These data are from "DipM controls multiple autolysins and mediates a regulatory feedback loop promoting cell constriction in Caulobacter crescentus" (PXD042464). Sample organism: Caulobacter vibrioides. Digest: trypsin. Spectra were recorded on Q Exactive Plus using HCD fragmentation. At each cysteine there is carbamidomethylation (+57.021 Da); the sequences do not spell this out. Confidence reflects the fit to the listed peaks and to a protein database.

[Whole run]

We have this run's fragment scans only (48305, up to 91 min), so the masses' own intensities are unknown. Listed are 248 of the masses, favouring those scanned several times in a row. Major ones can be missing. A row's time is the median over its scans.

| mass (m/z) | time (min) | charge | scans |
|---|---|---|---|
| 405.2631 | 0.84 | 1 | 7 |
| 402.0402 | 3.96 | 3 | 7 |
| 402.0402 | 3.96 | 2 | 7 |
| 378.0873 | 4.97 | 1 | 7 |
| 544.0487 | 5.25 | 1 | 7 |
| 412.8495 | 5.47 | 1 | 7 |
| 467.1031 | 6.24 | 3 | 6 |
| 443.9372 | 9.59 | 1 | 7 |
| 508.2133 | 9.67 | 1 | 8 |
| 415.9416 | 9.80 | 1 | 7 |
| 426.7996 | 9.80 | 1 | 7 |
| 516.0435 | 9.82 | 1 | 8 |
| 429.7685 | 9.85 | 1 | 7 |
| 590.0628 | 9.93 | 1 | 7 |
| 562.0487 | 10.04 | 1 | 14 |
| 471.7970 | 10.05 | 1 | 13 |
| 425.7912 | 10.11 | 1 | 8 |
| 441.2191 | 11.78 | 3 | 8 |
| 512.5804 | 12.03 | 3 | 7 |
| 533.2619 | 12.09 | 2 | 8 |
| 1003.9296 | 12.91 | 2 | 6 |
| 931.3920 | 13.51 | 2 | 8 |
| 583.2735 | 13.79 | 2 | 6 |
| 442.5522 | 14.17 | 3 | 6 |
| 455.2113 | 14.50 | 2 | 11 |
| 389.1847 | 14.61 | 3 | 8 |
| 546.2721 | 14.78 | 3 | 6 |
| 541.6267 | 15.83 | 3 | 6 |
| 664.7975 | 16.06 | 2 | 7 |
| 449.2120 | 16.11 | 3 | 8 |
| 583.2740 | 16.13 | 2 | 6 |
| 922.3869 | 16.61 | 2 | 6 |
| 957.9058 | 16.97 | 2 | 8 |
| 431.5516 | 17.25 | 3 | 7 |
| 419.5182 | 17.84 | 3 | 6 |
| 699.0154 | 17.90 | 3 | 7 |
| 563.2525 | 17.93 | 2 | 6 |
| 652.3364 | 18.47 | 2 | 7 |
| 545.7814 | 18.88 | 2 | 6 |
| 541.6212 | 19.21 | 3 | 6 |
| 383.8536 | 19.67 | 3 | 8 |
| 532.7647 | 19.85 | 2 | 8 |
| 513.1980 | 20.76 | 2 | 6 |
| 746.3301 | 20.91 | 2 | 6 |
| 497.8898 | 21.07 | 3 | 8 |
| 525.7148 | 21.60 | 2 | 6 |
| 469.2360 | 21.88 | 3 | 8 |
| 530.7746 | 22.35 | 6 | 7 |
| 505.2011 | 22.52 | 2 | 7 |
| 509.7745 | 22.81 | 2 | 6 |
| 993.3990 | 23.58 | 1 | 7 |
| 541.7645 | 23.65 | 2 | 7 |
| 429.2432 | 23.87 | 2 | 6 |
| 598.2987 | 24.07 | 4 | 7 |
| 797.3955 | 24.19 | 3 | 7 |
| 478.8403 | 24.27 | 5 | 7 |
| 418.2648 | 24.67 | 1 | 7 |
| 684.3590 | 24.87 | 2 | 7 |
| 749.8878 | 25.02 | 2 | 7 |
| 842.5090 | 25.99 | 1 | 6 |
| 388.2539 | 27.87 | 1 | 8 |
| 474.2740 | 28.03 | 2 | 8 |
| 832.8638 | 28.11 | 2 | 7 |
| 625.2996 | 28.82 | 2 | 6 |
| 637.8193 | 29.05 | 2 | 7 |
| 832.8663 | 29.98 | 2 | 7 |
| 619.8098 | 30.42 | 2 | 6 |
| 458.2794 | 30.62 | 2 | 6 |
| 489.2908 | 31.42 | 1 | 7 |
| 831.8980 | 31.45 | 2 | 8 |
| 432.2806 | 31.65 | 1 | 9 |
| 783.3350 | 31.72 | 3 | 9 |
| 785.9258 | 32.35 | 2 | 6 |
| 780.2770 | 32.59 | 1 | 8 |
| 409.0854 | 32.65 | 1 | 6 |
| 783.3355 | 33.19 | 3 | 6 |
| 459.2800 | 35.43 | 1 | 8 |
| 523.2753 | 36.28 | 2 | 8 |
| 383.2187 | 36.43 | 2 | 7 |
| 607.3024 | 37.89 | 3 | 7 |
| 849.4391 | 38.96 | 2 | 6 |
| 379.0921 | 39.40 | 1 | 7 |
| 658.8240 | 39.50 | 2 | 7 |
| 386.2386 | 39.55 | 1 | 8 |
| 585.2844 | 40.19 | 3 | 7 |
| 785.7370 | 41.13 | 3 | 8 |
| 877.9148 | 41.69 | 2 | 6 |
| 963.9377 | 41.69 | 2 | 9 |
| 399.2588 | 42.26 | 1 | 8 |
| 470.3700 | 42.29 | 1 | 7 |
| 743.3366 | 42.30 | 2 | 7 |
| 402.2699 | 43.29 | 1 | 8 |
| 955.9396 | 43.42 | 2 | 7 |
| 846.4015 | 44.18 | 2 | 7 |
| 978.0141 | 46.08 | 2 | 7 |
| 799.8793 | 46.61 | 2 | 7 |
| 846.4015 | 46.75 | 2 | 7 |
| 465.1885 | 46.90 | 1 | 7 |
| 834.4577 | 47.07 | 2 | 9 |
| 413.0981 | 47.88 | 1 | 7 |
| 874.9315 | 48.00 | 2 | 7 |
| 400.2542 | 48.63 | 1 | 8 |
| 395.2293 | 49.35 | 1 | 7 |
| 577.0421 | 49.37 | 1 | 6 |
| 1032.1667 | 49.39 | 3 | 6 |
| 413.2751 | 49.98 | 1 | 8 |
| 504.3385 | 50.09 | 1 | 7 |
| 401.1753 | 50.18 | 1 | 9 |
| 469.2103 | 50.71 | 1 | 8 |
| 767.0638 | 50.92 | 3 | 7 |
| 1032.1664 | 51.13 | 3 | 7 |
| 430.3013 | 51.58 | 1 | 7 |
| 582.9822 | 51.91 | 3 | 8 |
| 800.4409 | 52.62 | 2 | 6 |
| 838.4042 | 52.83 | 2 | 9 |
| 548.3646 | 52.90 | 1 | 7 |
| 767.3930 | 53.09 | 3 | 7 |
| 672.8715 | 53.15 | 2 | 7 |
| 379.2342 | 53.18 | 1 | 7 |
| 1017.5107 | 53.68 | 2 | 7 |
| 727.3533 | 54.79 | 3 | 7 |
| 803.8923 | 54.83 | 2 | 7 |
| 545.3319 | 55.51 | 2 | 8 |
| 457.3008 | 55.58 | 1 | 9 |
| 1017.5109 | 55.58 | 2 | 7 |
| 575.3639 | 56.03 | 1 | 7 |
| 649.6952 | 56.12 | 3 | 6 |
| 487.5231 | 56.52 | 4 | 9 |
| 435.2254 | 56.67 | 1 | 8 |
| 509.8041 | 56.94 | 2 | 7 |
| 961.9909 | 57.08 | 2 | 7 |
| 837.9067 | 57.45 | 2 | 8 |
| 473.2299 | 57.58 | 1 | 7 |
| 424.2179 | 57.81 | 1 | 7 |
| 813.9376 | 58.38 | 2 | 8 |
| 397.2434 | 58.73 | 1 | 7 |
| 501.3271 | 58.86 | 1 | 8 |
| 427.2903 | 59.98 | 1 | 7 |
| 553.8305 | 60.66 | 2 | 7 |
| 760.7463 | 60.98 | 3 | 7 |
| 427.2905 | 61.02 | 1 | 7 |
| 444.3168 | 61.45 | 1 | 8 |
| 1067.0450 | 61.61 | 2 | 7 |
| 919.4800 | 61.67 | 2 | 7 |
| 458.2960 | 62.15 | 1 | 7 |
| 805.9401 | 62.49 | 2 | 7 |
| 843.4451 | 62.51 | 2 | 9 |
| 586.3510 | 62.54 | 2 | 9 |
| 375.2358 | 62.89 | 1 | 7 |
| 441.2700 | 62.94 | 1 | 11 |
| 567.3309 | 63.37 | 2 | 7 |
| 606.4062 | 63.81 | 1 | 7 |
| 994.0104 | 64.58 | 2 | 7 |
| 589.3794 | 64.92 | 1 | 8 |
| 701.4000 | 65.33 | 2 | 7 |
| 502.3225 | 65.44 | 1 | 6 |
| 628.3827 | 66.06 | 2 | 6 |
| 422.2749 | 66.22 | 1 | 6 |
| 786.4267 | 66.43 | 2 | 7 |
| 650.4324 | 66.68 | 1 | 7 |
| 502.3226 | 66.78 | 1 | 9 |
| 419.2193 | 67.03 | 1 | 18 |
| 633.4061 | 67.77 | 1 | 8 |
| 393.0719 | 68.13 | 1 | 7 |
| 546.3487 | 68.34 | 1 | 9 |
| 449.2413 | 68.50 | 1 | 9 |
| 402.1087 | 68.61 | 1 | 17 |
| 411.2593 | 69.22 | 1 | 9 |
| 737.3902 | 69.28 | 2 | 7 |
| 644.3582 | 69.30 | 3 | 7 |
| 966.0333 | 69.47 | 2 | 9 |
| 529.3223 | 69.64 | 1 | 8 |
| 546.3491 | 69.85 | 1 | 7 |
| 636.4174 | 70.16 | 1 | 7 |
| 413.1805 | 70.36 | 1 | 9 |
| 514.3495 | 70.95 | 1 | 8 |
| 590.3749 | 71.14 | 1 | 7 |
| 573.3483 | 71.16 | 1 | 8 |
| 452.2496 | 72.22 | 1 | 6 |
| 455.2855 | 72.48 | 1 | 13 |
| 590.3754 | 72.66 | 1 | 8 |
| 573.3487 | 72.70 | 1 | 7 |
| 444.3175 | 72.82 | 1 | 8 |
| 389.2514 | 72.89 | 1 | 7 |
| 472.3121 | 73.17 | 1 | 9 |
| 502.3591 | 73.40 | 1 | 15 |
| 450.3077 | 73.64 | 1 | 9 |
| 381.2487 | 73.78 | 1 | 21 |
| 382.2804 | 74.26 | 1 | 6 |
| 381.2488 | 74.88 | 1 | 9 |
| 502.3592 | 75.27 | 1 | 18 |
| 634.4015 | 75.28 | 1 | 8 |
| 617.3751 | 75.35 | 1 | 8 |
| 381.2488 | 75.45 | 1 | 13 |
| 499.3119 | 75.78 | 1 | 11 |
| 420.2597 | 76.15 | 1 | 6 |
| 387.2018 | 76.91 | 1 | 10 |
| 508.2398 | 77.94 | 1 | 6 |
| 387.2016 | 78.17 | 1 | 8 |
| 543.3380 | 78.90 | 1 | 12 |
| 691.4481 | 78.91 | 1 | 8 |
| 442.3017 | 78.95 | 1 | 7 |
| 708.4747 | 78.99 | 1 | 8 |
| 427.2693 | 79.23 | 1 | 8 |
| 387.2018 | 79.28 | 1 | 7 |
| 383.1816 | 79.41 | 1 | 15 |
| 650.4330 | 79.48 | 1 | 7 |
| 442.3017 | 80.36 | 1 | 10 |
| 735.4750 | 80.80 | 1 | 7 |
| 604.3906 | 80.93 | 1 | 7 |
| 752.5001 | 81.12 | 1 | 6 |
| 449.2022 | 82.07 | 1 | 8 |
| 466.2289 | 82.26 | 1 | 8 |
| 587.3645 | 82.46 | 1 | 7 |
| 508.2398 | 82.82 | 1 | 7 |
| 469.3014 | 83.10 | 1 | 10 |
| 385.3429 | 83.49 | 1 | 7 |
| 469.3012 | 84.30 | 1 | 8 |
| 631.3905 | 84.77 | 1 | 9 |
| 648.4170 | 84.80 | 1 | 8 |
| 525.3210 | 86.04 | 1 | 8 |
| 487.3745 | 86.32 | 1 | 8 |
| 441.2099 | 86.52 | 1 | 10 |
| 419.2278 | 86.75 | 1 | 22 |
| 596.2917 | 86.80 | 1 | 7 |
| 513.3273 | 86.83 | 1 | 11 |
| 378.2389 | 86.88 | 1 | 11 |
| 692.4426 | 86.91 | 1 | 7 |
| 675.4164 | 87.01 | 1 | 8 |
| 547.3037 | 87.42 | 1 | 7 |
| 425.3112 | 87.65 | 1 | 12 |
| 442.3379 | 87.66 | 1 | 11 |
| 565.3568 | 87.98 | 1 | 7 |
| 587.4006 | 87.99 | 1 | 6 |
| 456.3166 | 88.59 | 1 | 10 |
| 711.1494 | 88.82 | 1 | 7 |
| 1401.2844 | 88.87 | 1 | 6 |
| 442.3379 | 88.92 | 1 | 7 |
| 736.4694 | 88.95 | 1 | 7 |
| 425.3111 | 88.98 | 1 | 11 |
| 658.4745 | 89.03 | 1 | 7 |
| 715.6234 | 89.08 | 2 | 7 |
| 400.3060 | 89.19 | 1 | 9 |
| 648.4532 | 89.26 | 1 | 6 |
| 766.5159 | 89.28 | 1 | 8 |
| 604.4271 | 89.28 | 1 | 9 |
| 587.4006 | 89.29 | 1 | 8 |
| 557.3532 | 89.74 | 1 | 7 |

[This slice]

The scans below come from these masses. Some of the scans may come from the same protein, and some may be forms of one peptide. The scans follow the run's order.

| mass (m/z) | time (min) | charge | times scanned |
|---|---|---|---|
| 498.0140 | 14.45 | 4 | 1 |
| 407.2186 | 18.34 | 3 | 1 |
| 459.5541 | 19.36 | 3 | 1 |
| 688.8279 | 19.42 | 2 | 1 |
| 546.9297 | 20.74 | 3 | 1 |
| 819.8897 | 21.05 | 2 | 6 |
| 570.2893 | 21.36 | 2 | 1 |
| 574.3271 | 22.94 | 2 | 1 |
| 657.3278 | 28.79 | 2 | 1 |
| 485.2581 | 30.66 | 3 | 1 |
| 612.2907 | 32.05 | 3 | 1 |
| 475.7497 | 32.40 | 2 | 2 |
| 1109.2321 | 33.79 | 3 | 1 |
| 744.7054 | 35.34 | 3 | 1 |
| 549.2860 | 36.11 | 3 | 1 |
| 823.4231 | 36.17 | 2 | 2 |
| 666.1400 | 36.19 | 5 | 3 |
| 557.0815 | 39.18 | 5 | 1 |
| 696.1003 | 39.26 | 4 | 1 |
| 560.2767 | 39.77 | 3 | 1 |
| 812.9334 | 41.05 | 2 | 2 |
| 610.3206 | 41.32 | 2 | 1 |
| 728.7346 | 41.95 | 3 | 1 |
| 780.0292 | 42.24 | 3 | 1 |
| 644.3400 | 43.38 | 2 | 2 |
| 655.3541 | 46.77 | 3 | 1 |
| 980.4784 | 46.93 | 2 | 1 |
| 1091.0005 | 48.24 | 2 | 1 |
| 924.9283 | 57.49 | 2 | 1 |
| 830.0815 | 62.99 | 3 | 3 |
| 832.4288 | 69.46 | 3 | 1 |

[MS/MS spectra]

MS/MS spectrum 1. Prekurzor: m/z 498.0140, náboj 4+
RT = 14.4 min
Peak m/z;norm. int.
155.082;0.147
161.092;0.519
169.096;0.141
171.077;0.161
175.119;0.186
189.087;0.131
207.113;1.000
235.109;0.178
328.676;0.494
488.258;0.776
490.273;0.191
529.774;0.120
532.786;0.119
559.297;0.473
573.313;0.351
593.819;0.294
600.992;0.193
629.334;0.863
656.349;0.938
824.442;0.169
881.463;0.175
Ranked matches:
  TSAGQLRVTGHGPAPAGGGAAR: 90%
Source protein: Cold shock protein (cspC, D9HP82)
Assigned peaks: 175.119 = y1; 488.258 = y6; 559.297 = y7; 656.349 = y8; 328.676 = y8^2; 824.442 = y10; 881.463 = y11; 600.992 = y20^3; 189.087 = b2; 171.077 = b2-H2O; 161.092 = a2; 155.082 = internal GP; 169.096 = internal PA

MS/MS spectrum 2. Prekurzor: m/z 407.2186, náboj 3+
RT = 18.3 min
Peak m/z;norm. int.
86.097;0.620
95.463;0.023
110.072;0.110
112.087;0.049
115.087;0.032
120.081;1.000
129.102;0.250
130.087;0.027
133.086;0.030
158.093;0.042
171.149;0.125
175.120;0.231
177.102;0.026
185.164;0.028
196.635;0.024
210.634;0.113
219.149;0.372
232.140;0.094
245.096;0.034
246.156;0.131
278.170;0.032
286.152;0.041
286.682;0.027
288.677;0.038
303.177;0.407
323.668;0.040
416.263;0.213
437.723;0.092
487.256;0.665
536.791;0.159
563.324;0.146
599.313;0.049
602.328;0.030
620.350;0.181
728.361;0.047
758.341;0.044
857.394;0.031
Ranked matches:
  FVVVERDEAR: 99%
Source protein: Potassium channel protein (CCNA_01688, A0A0H3CA15)
Assigned peaks: 175.120 = y1; 246.156 = y2; 323.668 = y5^2; 437.723 = y7^2; 487.256 = y8^2; 536.791 = y9^2; 158.093 = y1-NH3; 758.341 = y6-NH3; 219.149 = a2; 286.152 = internal ER; 112.087 = imm R-NH3; 120.081 = imm F

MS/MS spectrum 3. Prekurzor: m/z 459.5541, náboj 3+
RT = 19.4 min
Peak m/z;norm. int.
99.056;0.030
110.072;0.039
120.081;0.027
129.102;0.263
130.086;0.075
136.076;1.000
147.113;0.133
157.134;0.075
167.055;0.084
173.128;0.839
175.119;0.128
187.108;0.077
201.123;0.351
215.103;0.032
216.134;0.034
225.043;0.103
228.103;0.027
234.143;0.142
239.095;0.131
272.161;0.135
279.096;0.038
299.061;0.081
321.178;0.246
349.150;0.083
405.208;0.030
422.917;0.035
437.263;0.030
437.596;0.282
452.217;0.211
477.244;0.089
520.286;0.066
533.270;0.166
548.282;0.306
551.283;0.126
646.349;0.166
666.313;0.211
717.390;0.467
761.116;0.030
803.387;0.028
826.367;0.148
Ranked matches:
  KAYGGAYDVMSSK: 99%
Source protein: Propionyl-CoA carboxylase beta chain (CCNA_02054, A0A0H3CB02)
Assigned peaks: 147.113 = y1; 234.143 = y2; 321.178 = y3; 452.217 = y4; 551.283 = y5; 666.313 = y6; 477.244 = b5; 548.282 = b6; 826.367 = b8; 129.102 = y1-H2O; 130.086 = y1-NH3; 216.134 = y2-H2O; 533.270 = y5-H2O; 520.286 = a6; 187.108 = internal DV-CO; 215.103 = internal DV; 279.096 = internal YD; 349.150 = internal AYGG; 136.076 = imm Y

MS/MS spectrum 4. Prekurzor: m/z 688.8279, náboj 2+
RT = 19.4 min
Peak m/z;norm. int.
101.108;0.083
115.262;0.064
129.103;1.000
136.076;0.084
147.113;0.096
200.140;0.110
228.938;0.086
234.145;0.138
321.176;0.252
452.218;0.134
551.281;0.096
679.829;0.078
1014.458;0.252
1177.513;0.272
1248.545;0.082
The same neutral mass as scan 3, at another charge and at about the same time. Shared peaks include that scan's y1, y2, y3, y4 and y5.
Ranked matches:
  KAYGGAYDVMSSK: 99%
Source protein: Propionyl-CoA carboxylase beta chain (CCNA_02054, A0A0H3CB02)
Assigned peaks: 147.113 = y1; 234.145 = y2; 321.176 = y3; 452.218 = y4; 551.281 = y5; 1014.458 = y10; 1177.513 = y11; 1248.545 = y12; 200.140 = b2; 129.103 = y1-H2O; 101.108 = a1; 679.829 = p-H2O^2; 136.076 = imm Y

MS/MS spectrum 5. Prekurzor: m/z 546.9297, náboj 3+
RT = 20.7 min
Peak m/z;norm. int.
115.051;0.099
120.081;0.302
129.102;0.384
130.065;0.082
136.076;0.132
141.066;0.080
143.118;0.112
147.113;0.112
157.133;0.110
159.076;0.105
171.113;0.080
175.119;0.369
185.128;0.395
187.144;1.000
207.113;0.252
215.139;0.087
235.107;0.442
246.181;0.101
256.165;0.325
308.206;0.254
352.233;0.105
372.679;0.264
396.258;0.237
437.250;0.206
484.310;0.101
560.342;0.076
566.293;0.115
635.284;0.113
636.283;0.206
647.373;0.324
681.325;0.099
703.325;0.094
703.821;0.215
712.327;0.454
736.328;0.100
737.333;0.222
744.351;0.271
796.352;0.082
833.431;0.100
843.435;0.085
Ranked matches:
  GGGGGGFSAGTGESGTGVVK: 90%
Source protein: Cold shock protein (cspC, D9HP82)
Assigned peaks: 147.113 = y1; 246.181 = y2; 560.342 = y6; 647.373 = y7; 833.431 = y9; 115.051 = b2; 129.102 = y1-H2O; 566.293 = y13-H2O^2; 120.081 = imm F

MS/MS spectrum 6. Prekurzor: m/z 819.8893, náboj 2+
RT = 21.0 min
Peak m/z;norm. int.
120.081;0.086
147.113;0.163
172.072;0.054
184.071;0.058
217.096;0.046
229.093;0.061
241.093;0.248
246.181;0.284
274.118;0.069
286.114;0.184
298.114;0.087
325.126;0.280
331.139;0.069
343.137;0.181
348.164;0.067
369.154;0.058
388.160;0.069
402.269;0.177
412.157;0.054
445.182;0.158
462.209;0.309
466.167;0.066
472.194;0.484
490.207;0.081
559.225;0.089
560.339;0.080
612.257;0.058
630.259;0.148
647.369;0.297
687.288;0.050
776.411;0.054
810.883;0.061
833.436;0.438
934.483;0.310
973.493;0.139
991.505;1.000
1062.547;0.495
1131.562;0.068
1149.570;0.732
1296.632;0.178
Same neutral mass as scan 5, at another charge and at about the same time. Shared peaks include that scan's y1, y2, y6, y7 and y9.
Ranked matches:
  GGGGGGFSAGTGESGTGVVK: 99%
Source protein: Cold shock protein (cspC, D9HP82)
Assigned peaks: 147.113 = y1; 246.181 = y2; 402.269 = y4; 560.339 = y6; 647.369 = y7; 776.411 = y8; 833.436 = y9; 934.483 = y10; 991.505 = y11; 1062.547 = y12; 1149.570 = y13; 1296.632 = y14; 172.072 = b3; 229.093 = b4; 286.114 = b5; 343.137 = b6; 490.207 = b7; 973.493 = y11-H2O; 1131.562 = y13-H2O; 325.126 = b6-H2O; 472.194 = b7-H2O; 559.225 = b8-H2O; 630.259 = b9-H2O; 687.288 = b10-H2O; 462.209 = a7; 810.883 = p-H2O^2; 120.081 = imm F

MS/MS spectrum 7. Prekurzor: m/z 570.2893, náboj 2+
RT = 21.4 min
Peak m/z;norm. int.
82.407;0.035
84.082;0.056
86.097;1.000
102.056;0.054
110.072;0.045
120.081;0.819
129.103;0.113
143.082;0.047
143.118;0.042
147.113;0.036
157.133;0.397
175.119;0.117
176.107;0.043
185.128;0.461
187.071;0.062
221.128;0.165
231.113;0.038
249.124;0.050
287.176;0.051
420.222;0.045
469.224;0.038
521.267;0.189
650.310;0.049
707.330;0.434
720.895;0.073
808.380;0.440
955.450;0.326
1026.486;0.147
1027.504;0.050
Ranked matches:
  IAFTGETSTGR: 99%
Source protein: Aldehyde dehydrogenase (CCNA_03695, A0A0H3CCV8)
Assigned peaks: 175.119 = y1; 420.222 = y4; 521.267 = y5; 650.310 = y6; 707.330 = y7; 808.380 = y8; 955.450 = y9; 1026.486 = y10; 185.128 = b2; 469.224 = y9-H2O^2; 157.133 = a2; 187.071 = internal GE; 221.128 = internal FT-CO; 231.113 = internal FT-H2O; 249.124 = internal FT; 86.097 = imm L/I; 102.056 = imm E; 120.081 = imm F

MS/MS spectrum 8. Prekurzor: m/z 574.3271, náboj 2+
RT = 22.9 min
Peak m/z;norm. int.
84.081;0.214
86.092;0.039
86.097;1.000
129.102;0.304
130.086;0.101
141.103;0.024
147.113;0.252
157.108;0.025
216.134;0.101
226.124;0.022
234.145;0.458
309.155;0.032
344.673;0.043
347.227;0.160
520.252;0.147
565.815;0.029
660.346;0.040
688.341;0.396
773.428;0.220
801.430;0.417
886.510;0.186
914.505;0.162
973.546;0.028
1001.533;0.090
Ranked matches:
  RAYEPAILSK: 99%
Source protein: NAD-specific glutamate dehydrogenase GdhZ (gdhZ, A0A0H3C571)
Assigned peaks: 147.113 = y1; 234.145 = y2; 347.227 = y3; 520.252 = b4; 309.155 = b5^2; 688.341 = b6; 344.673 = b6^2; 801.430 = b7; 914.505 = b8; 1001.533 = b9; 129.102 = y1-H2O; 130.086 = y1-NH3; 216.134 = y2-H2O; 660.346 = a6; 773.428 = a7; 886.510 = a8; 973.546 = a9; 565.815 = p-NH3^2; 84.081 = imm K-NH3; 86.097 = imm L/I

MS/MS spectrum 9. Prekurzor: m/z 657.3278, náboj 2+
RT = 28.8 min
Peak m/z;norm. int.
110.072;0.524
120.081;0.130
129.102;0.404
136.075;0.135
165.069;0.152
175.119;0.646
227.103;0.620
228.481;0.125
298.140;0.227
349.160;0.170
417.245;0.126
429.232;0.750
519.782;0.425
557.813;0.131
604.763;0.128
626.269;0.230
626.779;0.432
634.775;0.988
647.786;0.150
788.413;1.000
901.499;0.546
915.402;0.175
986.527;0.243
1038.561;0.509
Ranked matches:
  M(+15.99)QHILEELER: 99%
Source protein: Propionyl-CoA carboxylase beta chain (CCNA_02054, A0A0H3CB02)
Assigned peaks: 175.119 = y1; 417.245 = y3; 788.413 = y6; 901.499 = y7; 1038.561 = y8; 519.782 = y8^2; 349.160 = b3-CH4SO; 110.072 = imm H

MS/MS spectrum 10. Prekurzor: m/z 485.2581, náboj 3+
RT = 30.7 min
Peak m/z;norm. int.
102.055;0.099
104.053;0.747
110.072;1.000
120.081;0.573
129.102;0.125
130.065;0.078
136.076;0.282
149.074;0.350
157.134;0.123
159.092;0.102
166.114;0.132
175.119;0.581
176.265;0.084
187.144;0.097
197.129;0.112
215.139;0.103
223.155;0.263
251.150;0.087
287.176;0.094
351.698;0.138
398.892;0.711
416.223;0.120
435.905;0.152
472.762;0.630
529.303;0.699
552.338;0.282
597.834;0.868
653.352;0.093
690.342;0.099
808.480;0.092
Ranked matches:
  MQHILEELERR: 99%
Source protein: Propionyl-CoA carboxylase beta chain (CCNA_02054, A0A0H3CB02)
Assigned peaks: 175.119 = y1; 166.114 = y2^2; 287.176 = y4^2; 351.698 = y5^2; 416.223 = y6^2; 472.762 = y7^2; 529.303 = y8^2; 597.834 = y9^2; 398.892 = y9^3; 653.352 = y10-NH3^2; 223.155 = internal HI-CO; 251.150 = internal HI; 102.055 = imm E; 104.053 = imm M; 110.072 = imm H

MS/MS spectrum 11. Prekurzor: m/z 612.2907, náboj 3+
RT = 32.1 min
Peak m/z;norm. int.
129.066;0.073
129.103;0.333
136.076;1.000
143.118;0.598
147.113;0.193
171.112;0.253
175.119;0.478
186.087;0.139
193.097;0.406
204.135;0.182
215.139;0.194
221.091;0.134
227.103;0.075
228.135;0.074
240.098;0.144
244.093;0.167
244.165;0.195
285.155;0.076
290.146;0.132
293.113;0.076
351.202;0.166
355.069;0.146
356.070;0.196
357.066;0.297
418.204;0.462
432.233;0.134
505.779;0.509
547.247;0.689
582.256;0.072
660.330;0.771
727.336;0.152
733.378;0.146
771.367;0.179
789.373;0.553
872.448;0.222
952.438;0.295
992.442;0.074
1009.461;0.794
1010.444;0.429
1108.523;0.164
Ranked matches:
  GLNEGQQVGYELEQDR: 99%
Source protein: Cold shock protein (cspC, D9HP82)
Assigned peaks: 175.119 = y1; 290.146 = y2; 418.204 = y3; 547.247 = y4; 660.330 = y5; 789.373 = y6; 952.438 = y7; 1009.461 = y8; 1108.523 = y9; 171.112 = b2; 285.155 = b3; 727.336 = b7; 771.367 = y6-H2O; 582.256 = b6-NH3; 143.118 = a2; 186.087 = internal GQ; 193.097 = internal GY-CO; 221.091 = internal GY; 228.135 = internal LN; 244.093 = internal NE; 293.113 = internal YE; 136.076 = imm Y

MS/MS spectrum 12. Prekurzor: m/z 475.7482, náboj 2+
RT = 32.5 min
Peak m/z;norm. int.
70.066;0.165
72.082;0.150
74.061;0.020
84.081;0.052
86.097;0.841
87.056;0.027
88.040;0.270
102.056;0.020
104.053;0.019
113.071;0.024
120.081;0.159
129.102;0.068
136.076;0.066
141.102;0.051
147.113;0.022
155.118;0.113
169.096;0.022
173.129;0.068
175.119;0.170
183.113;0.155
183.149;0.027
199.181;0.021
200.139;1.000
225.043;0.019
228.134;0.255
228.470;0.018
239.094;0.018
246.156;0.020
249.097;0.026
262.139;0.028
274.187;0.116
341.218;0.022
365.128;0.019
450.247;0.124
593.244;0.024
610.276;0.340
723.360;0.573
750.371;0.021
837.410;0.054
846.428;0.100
Ranked matches:
  NIICGFAR: 99%
Source protein: Propionyl-CoA carboxylase beta chain (CCNA_02054, A0A0H3CB02)
Assigned peaks: 175.119 = y1; 246.156 = y2; 450.247 = y4; 610.276 = y5; 723.360 = y6; 228.134 = b2; 341.218 = b3; 593.244 = y5-NH3; 87.056 = a1; 200.139 = a2; 365.128 = internal CGF; 86.097 = imm L/I; 120.081 = imm F

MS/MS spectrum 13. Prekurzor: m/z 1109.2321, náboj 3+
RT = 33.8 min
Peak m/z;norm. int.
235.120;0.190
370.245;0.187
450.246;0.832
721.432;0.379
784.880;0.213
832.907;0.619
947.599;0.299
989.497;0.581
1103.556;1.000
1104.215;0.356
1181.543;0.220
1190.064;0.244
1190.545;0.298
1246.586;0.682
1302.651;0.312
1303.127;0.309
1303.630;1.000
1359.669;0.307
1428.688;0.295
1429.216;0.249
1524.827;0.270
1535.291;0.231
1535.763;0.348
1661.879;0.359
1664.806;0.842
Ranked matches:
  KQLTHLLIYNNGEHPHQAQNPEVVDFAGR: 90%
Source protein: Large ribosomal subunit protein uL13 (rplM, A0A0H3C7X8)
Assigned peaks: 450.246 = y4; 989.497 = y9; 1103.556 = y10; 1302.651 = y12; 1664.806 = y15; 832.907 = y15^2; 1190.064 = y21^2; 1246.586 = y22^2; 1303.127 = y23^2; 1359.669 = y24^2; 1535.291 = y27^2; 370.245 = b3; 721.432 = b6; 947.599 = b8; 1524.827 = b13; 1661.879 = b14; 1181.543 = y21-NH3^2; 235.120 = internal HP

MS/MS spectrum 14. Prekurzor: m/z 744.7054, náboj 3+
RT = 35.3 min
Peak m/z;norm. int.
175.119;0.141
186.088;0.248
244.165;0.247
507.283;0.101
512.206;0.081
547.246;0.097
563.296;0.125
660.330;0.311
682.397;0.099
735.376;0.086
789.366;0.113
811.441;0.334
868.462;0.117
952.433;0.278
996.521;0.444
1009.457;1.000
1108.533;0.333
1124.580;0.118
Against scan 11, this peptide measures about 397.24 Da heavier. Recurring here: scan 11's y1, y4, y5, y6, y7, y8 and y9. Shifted by that mass: that scan's b3 to 682.397 (b7 here), b7 to 1124.580 (b11 here).
Ranked matches:
  AGLRGLNEGQQVGYELEQDR: 99%
Source protein: Cold shock protein (cspC, D9HP82)
Assigned peaks: 175.119 = y1; 547.246 = y4; 660.330 = y5; 789.366 = y6; 952.433 = y7; 1009.457 = y8; 1108.533 = y9; 682.397 = b7; 811.441 = b8; 868.462 = b9; 996.521 = b10; 1124.580 = b11; 186.088 = internal GQ

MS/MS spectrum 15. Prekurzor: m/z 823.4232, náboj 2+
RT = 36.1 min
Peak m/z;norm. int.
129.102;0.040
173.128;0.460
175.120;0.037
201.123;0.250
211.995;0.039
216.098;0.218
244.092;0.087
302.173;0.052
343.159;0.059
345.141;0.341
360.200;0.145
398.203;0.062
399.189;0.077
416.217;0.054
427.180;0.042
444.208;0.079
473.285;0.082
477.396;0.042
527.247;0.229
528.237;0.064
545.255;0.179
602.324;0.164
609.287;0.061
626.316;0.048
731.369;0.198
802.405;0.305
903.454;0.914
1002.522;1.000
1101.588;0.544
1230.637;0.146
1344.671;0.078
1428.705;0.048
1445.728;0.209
Ranked matches:
  TVTNEVVTAEELGGAR: 99%
Source protein: Propionyl-CoA carboxylase beta chain (CCNA_02054, A0A0H3CB02)
Assigned peaks: 175.120 = y1; 360.200 = y4; 473.285 = y5; 602.324 = y6; 731.369 = y7; 802.405 = y8; 903.454 = y9; 1002.522 = y10; 1101.588 = y11; 1230.637 = y12; 1344.671 = y13; 1445.728 = y14; 201.123 = b2; 302.173 = b3; 416.217 = b4; 545.255 = b5; 1428.705 = y14-NH3; 398.203 = b4-H2O; 399.189 = b4-NH3; 527.247 = b5-H2O; 528.237 = b5-NH3; 626.316 = b6-H2O; 173.128 = a2; 216.098 = internal TN; 244.092 = internal NE; 343.159 = internal NEV; 345.141 = internal TNE; 444.208 = internal VTNE

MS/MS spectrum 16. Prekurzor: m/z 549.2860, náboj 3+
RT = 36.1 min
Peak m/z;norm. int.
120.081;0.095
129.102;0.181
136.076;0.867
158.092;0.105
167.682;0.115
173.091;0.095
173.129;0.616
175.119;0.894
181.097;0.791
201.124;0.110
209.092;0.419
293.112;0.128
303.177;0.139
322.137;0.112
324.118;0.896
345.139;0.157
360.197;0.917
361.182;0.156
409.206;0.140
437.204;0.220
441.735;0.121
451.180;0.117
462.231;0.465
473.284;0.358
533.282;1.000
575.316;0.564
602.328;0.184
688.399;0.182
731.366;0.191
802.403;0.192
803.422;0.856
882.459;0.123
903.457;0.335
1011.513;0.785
Same neutral mass as scan 15, at another charge and at about the same time. The peaks in common include that scan's b2, y1, y4, y5, y6, y7, y8 and y9.
Ranked matches:
  TVTNEVVTAEELGGAR: 99%
Source protein: Propionyl-CoA carboxylase beta chain (CCNA_02054, A0A0H3CB02)
Assigned peaks: 175.119 = y1; 303.177 = y3; 360.197 = y4; 473.284 = y5; 602.328 = y6; 731.366 = y7; 802.403 = y8; 903.457 = y9; 201.124 = b2; 158.092 = y1-NH3; 173.129 = a2; 345.139 = internal TNE

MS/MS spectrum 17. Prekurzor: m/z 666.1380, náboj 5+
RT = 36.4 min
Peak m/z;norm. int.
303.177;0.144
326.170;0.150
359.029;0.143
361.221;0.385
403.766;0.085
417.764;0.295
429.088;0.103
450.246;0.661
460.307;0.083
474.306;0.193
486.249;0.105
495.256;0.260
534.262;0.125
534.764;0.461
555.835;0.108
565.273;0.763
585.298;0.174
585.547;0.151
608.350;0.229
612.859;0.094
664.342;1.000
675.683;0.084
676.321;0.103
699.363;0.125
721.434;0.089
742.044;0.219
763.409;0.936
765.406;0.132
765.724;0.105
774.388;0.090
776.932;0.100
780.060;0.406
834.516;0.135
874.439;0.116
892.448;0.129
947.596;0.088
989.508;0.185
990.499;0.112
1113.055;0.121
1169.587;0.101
Compared with scan 13, this peptide measures about 0.98 Da heavier. The peaks in common include that scan's b6, b8, y4 and y9.
Ranked matches:
  KQLTHLLIYNN(+0.98)GEHPHQAQNPEVVDFAGR: 70%
  KQLTHLLIYNNGEHPHQAQN(+0.98)PEVVDFAGR: 10%
  something unlisted: 20%
Source protein: Large ribosomal subunit protein uL13 (rplM, A0A0H3C7X8), if the peptide is right
Assigned peaks under the best match: 303.177 = y3; 450.246 = y4; 565.273 = y5; 664.342 = y6; 763.409 = y7; 892.448 = y8; 989.508 = y9; 495.256 = y9^2; 608.350 = b5; 721.434 = b6; 361.221 = b6^2; 834.516 = b7; 417.764 = b7^2; 947.596 = b8; 474.306 = b8^2; 555.835 = b9^2; 612.859 = b10^2; 675.683 = b17^3; 699.363 = b18^3; 742.044 = b19^3; 1169.587 = b20^2; 780.060 = b20^3; 874.439 = y8-H2O; 486.249 = y9-H2O^2; 326.170 = internal PEV; 676.321 = internal PHQAQN

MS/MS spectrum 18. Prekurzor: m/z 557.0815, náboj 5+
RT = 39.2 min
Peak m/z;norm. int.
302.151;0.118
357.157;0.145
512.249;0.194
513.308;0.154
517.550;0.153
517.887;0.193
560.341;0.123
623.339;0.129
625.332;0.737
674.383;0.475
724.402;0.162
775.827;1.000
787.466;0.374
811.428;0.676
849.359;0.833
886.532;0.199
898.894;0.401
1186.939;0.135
Ranked matches:
  HRPDYTPHVDCGDFVVVINADKVK: 90%
Source protein: Large ribosomal subunit protein uL13 (rplM, A0A0H3C7X8)
Assigned peaks: 560.341 = y5; 674.383 = y6; 787.466 = y7; 886.532 = y8; 775.827 = b13^2; 517.550 = b13^3; 849.359 = b14^2; 898.894 = b15^2; 517.887 = b13^3 isotope

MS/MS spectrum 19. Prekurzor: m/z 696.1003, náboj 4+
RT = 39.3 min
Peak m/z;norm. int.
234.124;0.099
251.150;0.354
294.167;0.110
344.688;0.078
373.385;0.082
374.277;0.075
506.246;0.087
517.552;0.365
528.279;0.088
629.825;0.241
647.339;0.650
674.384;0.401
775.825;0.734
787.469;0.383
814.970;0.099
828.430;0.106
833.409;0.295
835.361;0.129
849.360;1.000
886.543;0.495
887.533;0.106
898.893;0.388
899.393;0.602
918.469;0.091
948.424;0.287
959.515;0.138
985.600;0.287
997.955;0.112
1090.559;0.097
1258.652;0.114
The same neutral mass as scan 18, in a different charge state and at about the same time. The peaks in common include scan 18's b13^2, b13^3, b14^2, b15^2, y6, y7 and y8.
Ranked matches:
  HRPDYTPHVDCGDFVVVINADKVK: 90%
Source protein: Large ribosomal subunit protein uL13 (rplM, A0A0H3C7X8)
Assigned peaks: 374.277 = y3; 674.384 = y6; 787.469 = y7; 886.543 = y8; 985.600 = y9; 294.167 = b2; 506.246 = b4; 775.825 = b13^2; 517.552 = b13^3; 849.360 = b14^2; 898.893 = b15^2; 948.424 = b16^2; 997.955 = b17^2; 899.393 = b15^2 isotope

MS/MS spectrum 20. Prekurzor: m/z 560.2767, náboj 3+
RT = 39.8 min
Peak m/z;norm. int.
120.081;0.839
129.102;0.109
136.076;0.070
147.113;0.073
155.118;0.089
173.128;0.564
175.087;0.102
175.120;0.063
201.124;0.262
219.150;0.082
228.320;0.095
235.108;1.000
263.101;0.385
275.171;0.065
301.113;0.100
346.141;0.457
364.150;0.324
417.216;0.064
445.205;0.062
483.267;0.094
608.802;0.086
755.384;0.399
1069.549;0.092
Ranked matches:
  DFTVFGGSLSNAHAQK: 99%
Source protein: Propionyl-CoA carboxylase beta chain (CCNA_02054, A0A0H3CB02)
Assigned peaks: 147.113 = y1; 275.171 = y2; 483.267 = y4; 755.384 = y7; 1069.549 = y11; 608.802 = y12^2; 263.101 = b2; 364.150 = b3; 129.102 = y1-H2O; 346.141 = b3-H2O; 445.205 = b4-H2O; 235.108 = a2; 173.128 = internal TV-CO; 201.124 = internal TV; 120.081 = imm F

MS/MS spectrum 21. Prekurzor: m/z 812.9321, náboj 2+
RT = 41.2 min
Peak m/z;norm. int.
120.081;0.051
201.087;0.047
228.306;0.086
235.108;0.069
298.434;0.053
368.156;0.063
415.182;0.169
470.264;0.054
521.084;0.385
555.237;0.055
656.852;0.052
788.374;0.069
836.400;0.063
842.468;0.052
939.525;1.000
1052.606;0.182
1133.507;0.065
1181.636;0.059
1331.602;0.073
Ranked matches:
  SAPSTEIPPSIEIAGR: 90%
Source protein: NeuB-family N-acetylneuraminate synthase (CCNA_02961, A0A0H3CBW2)
Assigned peaks: 842.468 = y8; 939.525 = y9; 470.264 = y9^2; 1052.606 = y10; 1181.636 = y11; 555.237 = b6-H2O; 415.182 = internal PSTE

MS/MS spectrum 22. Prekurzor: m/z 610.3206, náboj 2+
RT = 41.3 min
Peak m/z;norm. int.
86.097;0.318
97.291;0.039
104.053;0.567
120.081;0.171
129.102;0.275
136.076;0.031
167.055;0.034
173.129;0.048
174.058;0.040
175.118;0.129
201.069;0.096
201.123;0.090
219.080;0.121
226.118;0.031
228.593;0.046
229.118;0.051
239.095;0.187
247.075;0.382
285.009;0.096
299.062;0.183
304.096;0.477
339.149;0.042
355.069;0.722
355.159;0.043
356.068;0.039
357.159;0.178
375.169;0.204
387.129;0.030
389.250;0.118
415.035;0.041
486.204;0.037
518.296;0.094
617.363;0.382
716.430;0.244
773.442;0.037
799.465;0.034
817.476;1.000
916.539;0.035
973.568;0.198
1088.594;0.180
Ranked matches:
  MDGVTVVETLR: 99%
Source protein: Two-component response regulator (CCNA_02845, A0A0H3CD88)
Assigned peaks: 175.118 = y1; 389.250 = y3; 518.296 = y4; 617.363 = y5; 716.430 = y6; 817.476 = y7; 916.539 = y8; 973.568 = y9; 1088.594 = y10; 247.075 = b2; 304.096 = b3; 799.465 = y7-H2O; 486.204 = b5-H2O; 219.080 = a2; 173.129 = internal VT-CO; 201.123 = internal VT; 229.118 = internal VE; 86.097 = imm L/I; 104.053 = imm M

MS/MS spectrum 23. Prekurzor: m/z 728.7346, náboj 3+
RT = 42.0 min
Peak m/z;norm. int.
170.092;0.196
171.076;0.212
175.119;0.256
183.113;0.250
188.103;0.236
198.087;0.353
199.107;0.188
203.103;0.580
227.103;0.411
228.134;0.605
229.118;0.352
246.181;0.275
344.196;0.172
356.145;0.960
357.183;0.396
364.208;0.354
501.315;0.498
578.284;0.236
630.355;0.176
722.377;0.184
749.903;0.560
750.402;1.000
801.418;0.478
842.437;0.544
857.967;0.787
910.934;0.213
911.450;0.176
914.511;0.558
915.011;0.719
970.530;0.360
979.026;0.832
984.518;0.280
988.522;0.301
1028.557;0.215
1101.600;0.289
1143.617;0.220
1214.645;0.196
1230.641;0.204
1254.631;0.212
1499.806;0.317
Ranked matches:
  GAVEIIFRQEAKDPEALAAR: 90%
Source protein: Propionyl-CoA carboxylase beta chain (CCNA_02054, A0A0H3CB02)
Assigned peaks: 175.119 = y1; 501.315 = y5; 630.355 = y6; 364.208 = y7^2; 842.437 = y8; 970.530 = y9; 801.418 = y14^2; 857.967 = y15^2; 914.511 = y16^2; 979.026 = y17^2; 1028.557 = y18^2; 228.134 = b3; 1143.617 = b10; 1214.645 = b11; 199.107 = internal PE-CO; 227.103 = internal PE; 229.118 = internal VE; 915.011 = y16^2 isotope

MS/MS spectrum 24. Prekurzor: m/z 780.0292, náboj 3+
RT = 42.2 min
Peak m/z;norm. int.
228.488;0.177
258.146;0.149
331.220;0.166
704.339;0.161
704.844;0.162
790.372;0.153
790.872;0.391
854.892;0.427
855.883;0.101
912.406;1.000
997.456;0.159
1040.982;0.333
Ranked matches:
  SGLSGLN(+0.98)EGDQVAYELEEDRR: 85%
  something unlisted: 15%
Source protein: Cold shock protein (cspC, D9HP82)
Assigned peaks: 331.220 = y2; 704.339 = y5; 790.372 = y13^2; 854.892 = y14^2; 912.406 = y15^2; 997.456 = y17^2; 1040.982 = y18^2; 258.146 = b3

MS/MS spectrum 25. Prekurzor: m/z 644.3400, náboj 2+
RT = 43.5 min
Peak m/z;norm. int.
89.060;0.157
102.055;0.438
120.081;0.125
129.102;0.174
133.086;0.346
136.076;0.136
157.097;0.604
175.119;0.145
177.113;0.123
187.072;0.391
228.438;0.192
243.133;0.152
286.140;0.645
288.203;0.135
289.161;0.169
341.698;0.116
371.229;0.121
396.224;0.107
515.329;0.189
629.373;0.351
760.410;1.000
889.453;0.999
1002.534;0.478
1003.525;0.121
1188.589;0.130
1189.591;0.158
Ranked matches:
  VGELEMNLINR: 99%
Source protein: Two-component response regulator (CCNA_02845, A0A0H3CD88)
Assigned peaks: 175.119 = y1; 289.161 = y2; 515.329 = y4; 629.373 = y5; 760.410 = y6; 889.453 = y7; 1002.534 = y8; 1188.589 = y10; 157.097 = b2; 286.140 = b3; 129.102 = a2; 187.072 = internal GE; 243.133 = internal EL; 102.055 = imm E; 1189.591 = y10 isotope

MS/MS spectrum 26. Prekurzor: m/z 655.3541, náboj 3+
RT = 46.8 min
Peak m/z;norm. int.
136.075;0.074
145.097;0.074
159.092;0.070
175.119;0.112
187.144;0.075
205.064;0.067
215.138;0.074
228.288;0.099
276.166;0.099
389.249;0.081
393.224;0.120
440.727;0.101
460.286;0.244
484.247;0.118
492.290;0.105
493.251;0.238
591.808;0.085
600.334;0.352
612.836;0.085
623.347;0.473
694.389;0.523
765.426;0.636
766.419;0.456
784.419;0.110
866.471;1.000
Ranked matches:
  SGVKIDPSNSLTAAYALTR: 99%
Source protein: NAD-specific glutamate dehydrogenase GdhZ (gdhZ, A0A0H3C571)
Assigned peaks: 175.119 = y1; 276.166 = y2; 389.249 = y3; 460.286 = y4; 623.347 = y5; 694.389 = y6; 765.426 = y7; 866.471 = y8; 600.334 = b6; 784.419 = b8; 493.251 = b10^2; 440.727 = b9-H2O^2; 484.247 = b10-H2O^2; 591.808 = b12-NH3^2; 187.144 = internal LT-CO; 215.138 = internal LT; 136.075 = imm Y

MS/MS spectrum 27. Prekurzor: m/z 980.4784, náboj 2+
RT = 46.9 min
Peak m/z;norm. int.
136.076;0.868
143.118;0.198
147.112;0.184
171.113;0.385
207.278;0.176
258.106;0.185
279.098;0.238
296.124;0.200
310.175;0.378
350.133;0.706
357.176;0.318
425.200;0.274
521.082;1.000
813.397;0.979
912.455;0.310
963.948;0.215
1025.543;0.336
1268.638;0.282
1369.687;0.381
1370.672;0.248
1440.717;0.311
Ranked matches:
  VAYDAATNELVSSTIDYK: 99%
Source protein: Flagellar hook protein FlgE (flgE, P35806)
Assigned peaks: 147.112 = y1; 310.175 = y2; 425.200 = y3; 813.397 = y7; 912.455 = y8; 1025.543 = y9; 1268.638 = y11; 1369.687 = y12; 1440.717 = y13; 171.113 = b2; 143.118 = a2; 258.106 = internal DAA; 279.098 = internal YD; 350.133 = internal AYD; 357.176 = internal NEL; 136.076 = imm Y

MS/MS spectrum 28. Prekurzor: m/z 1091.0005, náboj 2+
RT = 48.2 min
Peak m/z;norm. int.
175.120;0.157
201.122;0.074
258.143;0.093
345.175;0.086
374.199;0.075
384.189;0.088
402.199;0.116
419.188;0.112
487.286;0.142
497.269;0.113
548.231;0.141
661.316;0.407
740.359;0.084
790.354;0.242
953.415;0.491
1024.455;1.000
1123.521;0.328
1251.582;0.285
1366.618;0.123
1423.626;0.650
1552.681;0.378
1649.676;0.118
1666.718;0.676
Ranked matches:
  SGLSGLNEGDQVAYELEEDR: 99%
Source protein: Cold shock protein (cspC, D9HP82)
Assigned peaks: 175.120 = y1; 419.188 = y3; 548.231 = y4; 661.316 = y5; 790.354 = y6; 953.415 = y7; 1024.455 = y8; 1123.521 = y9; 1251.582 = y10; 1366.618 = y11; 1423.626 = y12; 1552.681 = y13; 1666.718 = y14; 258.143 = b3; 345.175 = b4; 402.199 = b5; 1649.676 = y14-NH3; 384.189 = b5-H2O; 497.269 = b6-H2O; 740.359 = b8-H2O; 201.122 = internal LS

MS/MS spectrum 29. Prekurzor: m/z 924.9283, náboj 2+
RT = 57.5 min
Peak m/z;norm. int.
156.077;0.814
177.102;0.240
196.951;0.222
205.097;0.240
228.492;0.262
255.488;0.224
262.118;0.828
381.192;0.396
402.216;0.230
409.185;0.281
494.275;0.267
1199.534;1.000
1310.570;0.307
Ranked matches:
  GFGFIQPEDGGQDVFVH: 90%
Source protein: Cold shock protein (cspC, D9HP82)
Assigned peaks: 156.077 = y1; 402.216 = y3; 1199.534 = y11; 205.097 = b2; 262.118 = b3; 409.185 = b4; 1310.570 = y12-NH3; 177.102 = a2; 381.192 = a4

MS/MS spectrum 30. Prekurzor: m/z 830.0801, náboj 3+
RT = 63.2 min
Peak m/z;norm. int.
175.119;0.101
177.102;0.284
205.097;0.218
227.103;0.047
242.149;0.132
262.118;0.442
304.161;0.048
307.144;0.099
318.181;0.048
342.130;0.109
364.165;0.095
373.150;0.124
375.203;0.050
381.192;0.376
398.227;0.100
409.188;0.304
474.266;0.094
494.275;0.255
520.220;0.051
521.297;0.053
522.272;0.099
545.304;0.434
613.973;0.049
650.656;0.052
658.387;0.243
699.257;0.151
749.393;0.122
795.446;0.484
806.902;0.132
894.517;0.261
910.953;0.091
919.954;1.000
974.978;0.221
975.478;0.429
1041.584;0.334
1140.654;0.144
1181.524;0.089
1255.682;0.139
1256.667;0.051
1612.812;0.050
Relative to scan 29, this peptide measures about 639.38 Da heavier. The peaks in common include that scan's b2, b3 and b4. Shifted by that mass: that scan's y1 to 795.446 (y7 here), y3 to 1041.584 (y9 here).
Ranked matches:
  GFGFIQPEDGGQDVFVHIAAVER: 99%
Source protein: Cold shock protein (cspC, D9HP82)
Assigned peaks: 175.119 = y1; 304.161 = y2; 474.266 = y4; 545.304 = y5; 658.387 = y6; 795.446 = y7; 398.227 = y7^2; 894.517 = y8; 1041.584 = y9; 521.297 = y9^2; 1140.654 = y10; 1255.682 = y11; 749.393 = y14^2; 1612.812 = y15; 806.902 = y15^2; 919.954 = y17^2; 205.097 = b2; 262.118 = b3; 409.188 = b4; 522.272 = b5; 910.953 = y17-H2O^2; 974.978 = y18-H2O^2; 975.478 = y18-NH3^2; 177.102 = a2; 381.192 = a4; 494.275 = a5; 227.103 = internal PE; 242.149 = internal IQ; 318.181 = internal GFI; 342.130 = internal PED

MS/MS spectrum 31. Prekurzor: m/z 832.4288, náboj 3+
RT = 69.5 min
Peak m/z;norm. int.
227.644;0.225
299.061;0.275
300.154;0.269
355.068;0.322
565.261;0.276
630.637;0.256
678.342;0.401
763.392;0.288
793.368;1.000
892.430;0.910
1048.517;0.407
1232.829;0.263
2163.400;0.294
Ranked matches:
  IADYPFTTLTPNLGVVDLSSSER: 90%
Source protein: GTPase Obg/CgtA (cgtA, B8GYI7)
Assigned peaks: 565.261 = y5; 678.342 = y6; 793.368 = y7; 892.430 = y8; 1048.517 = y10; 300.154 = b3

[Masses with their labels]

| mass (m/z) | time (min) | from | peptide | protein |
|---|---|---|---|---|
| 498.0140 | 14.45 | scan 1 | TSAGQLRVTGHGPAPAGGGAAR | cspC |
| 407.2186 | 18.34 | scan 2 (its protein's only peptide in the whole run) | FVVVERDEAR | Potassium channel protein (A0A0H3CA15) (rests on one peptide) |
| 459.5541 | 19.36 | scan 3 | KAYGGAYDVMSSK | Propionyl-CoA carboxylase beta chain (A0A0H3CB02) |
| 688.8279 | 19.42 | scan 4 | KAYGGAYDVMSSK | Propionyl-CoA carboxylase beta chain (A0A0H3CB02) |
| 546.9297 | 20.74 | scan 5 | GGGGGGFSAGTGESGTGVVK | cspC |
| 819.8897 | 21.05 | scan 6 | GGGGGGFSAGTGESGTGVVK | cspC |
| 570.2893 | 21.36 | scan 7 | IAFTGETSTGR | Aldehyde dehydrogenase (A0A0H3CCV8) |
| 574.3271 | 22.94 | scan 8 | RAYEPAILSK | gdhZ |
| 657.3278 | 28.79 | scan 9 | M(+15.99)QHILEELER | Propionyl-CoA carboxylase beta chain (A0A0H3CB02) |
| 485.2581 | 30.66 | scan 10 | MQHILEELERR | Propionyl-CoA carboxylase beta chain (A0A0H3CB02) |
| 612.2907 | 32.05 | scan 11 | GLNEGQQVGYELEQDR | cspC |
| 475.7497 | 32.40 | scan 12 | NIICGFAR | Propionyl-CoA carboxylase beta chain (A0A0H3CB02) |
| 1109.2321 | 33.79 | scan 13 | KQLTHLLIYNNGEHPHQAQNPEVVDFAGR | rplM |
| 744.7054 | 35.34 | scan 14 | AGLRGLNEGQQVGYELEQDR | cspC |
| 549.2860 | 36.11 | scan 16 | TVTNEVVTAEELGGAR | Propionyl-CoA carboxylase beta chain (A0A0H3CB02) |
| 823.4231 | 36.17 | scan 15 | TVTNEVVTAEELGGAR | Propionyl-CoA carboxylase beta chain (A0A0H3CB02) |
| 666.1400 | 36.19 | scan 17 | KQLTHLLIYNN(+0.98)GEHPHQAQNPEVVDFAGR (uncertain) | rplM, if the peptide is right |
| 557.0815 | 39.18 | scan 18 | HRPDYTPHVDCGDFVVVINADKVK | rplM |
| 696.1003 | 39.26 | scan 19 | HRPDYTPHVDCGDFVVVINADKVK | rplM |
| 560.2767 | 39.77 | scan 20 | DFTVFGGSLSNAHAQK | Propionyl-CoA carboxylase beta chain (A0A0H3CB02) |
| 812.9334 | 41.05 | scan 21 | SAPSTEIPPSIEIAGR | NeuB-family N-acetylneuraminate synthase (A0A0H3CBW2) |
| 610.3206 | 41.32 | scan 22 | MDGVTVVETLR | Two-component response regulator (A0A0H3CD88) |
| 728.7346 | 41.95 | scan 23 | GAVEIIFRQEAKDPEALAAR | Propionyl-CoA carboxylase beta chain (A0A0H3CB02) |
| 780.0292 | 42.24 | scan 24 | SGLSGLN(+0.98)EGDQVAYELEEDRR | cspC |
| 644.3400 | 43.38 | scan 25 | VGELEMNLINR | Two-component response regulator (A0A0H3CD88) |
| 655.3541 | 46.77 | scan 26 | SGVKIDPSNSLTAAYALTR | gdhZ |
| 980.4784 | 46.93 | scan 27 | VAYDAATNELVSSTIDYK | flgE |
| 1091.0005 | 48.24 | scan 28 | SGLSGLNEGDQVAYELEEDR | cspC |
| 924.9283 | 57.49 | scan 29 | GFGFIQPEDGGQDVFVH | cspC |
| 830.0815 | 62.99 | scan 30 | GFGFIQPEDGGQDVFVHIAAVER | cspC |
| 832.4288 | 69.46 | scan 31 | IADYPFTTLTPNLGVVDLSSSER | cgtA |

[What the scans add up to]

- Scans 1, 5, 6, 11, 14, 24, 28, 29 and 30: 8 peptides of Cold shock protein (cspC, D9HP82). These scans cover residues 14-57, 61-82, 95-114 and 144-163 of its 176 residues.
- Scans 3, 4, 9, 10, 12, 15, 16, 20 and 23: 7 peptides of Propionyl-CoA carboxylase beta chain (CCNA_02054, A0A0H3CB02). These scans cover residues 1-11, 92-107, 200-215, 306-313, 400-412 and 434-453 of its 510 residues.
- Scans 8 and 26: 2 peptides of NAD-specific glutamate dehydrogenase GdhZ (gdhZ, A0A0H3C571). These scans cover residues 2-20 and 252-261 of its 1607 residues.
- Scans 13, 18 and 19: 2 peptides of Large ribosomal subunit protein uL13 (rplM, A0A0H3C7X8). These scans cover residues 42-65 and 121-149 of its 157 residues. Scan 17 may belong here too.
- Scans 22 and 25: 2 peptides of Two-component response regulator (CCNA_02845, A0A0H3CD88). These scans cover residues 57-67 and 130-140 of its 223 residues.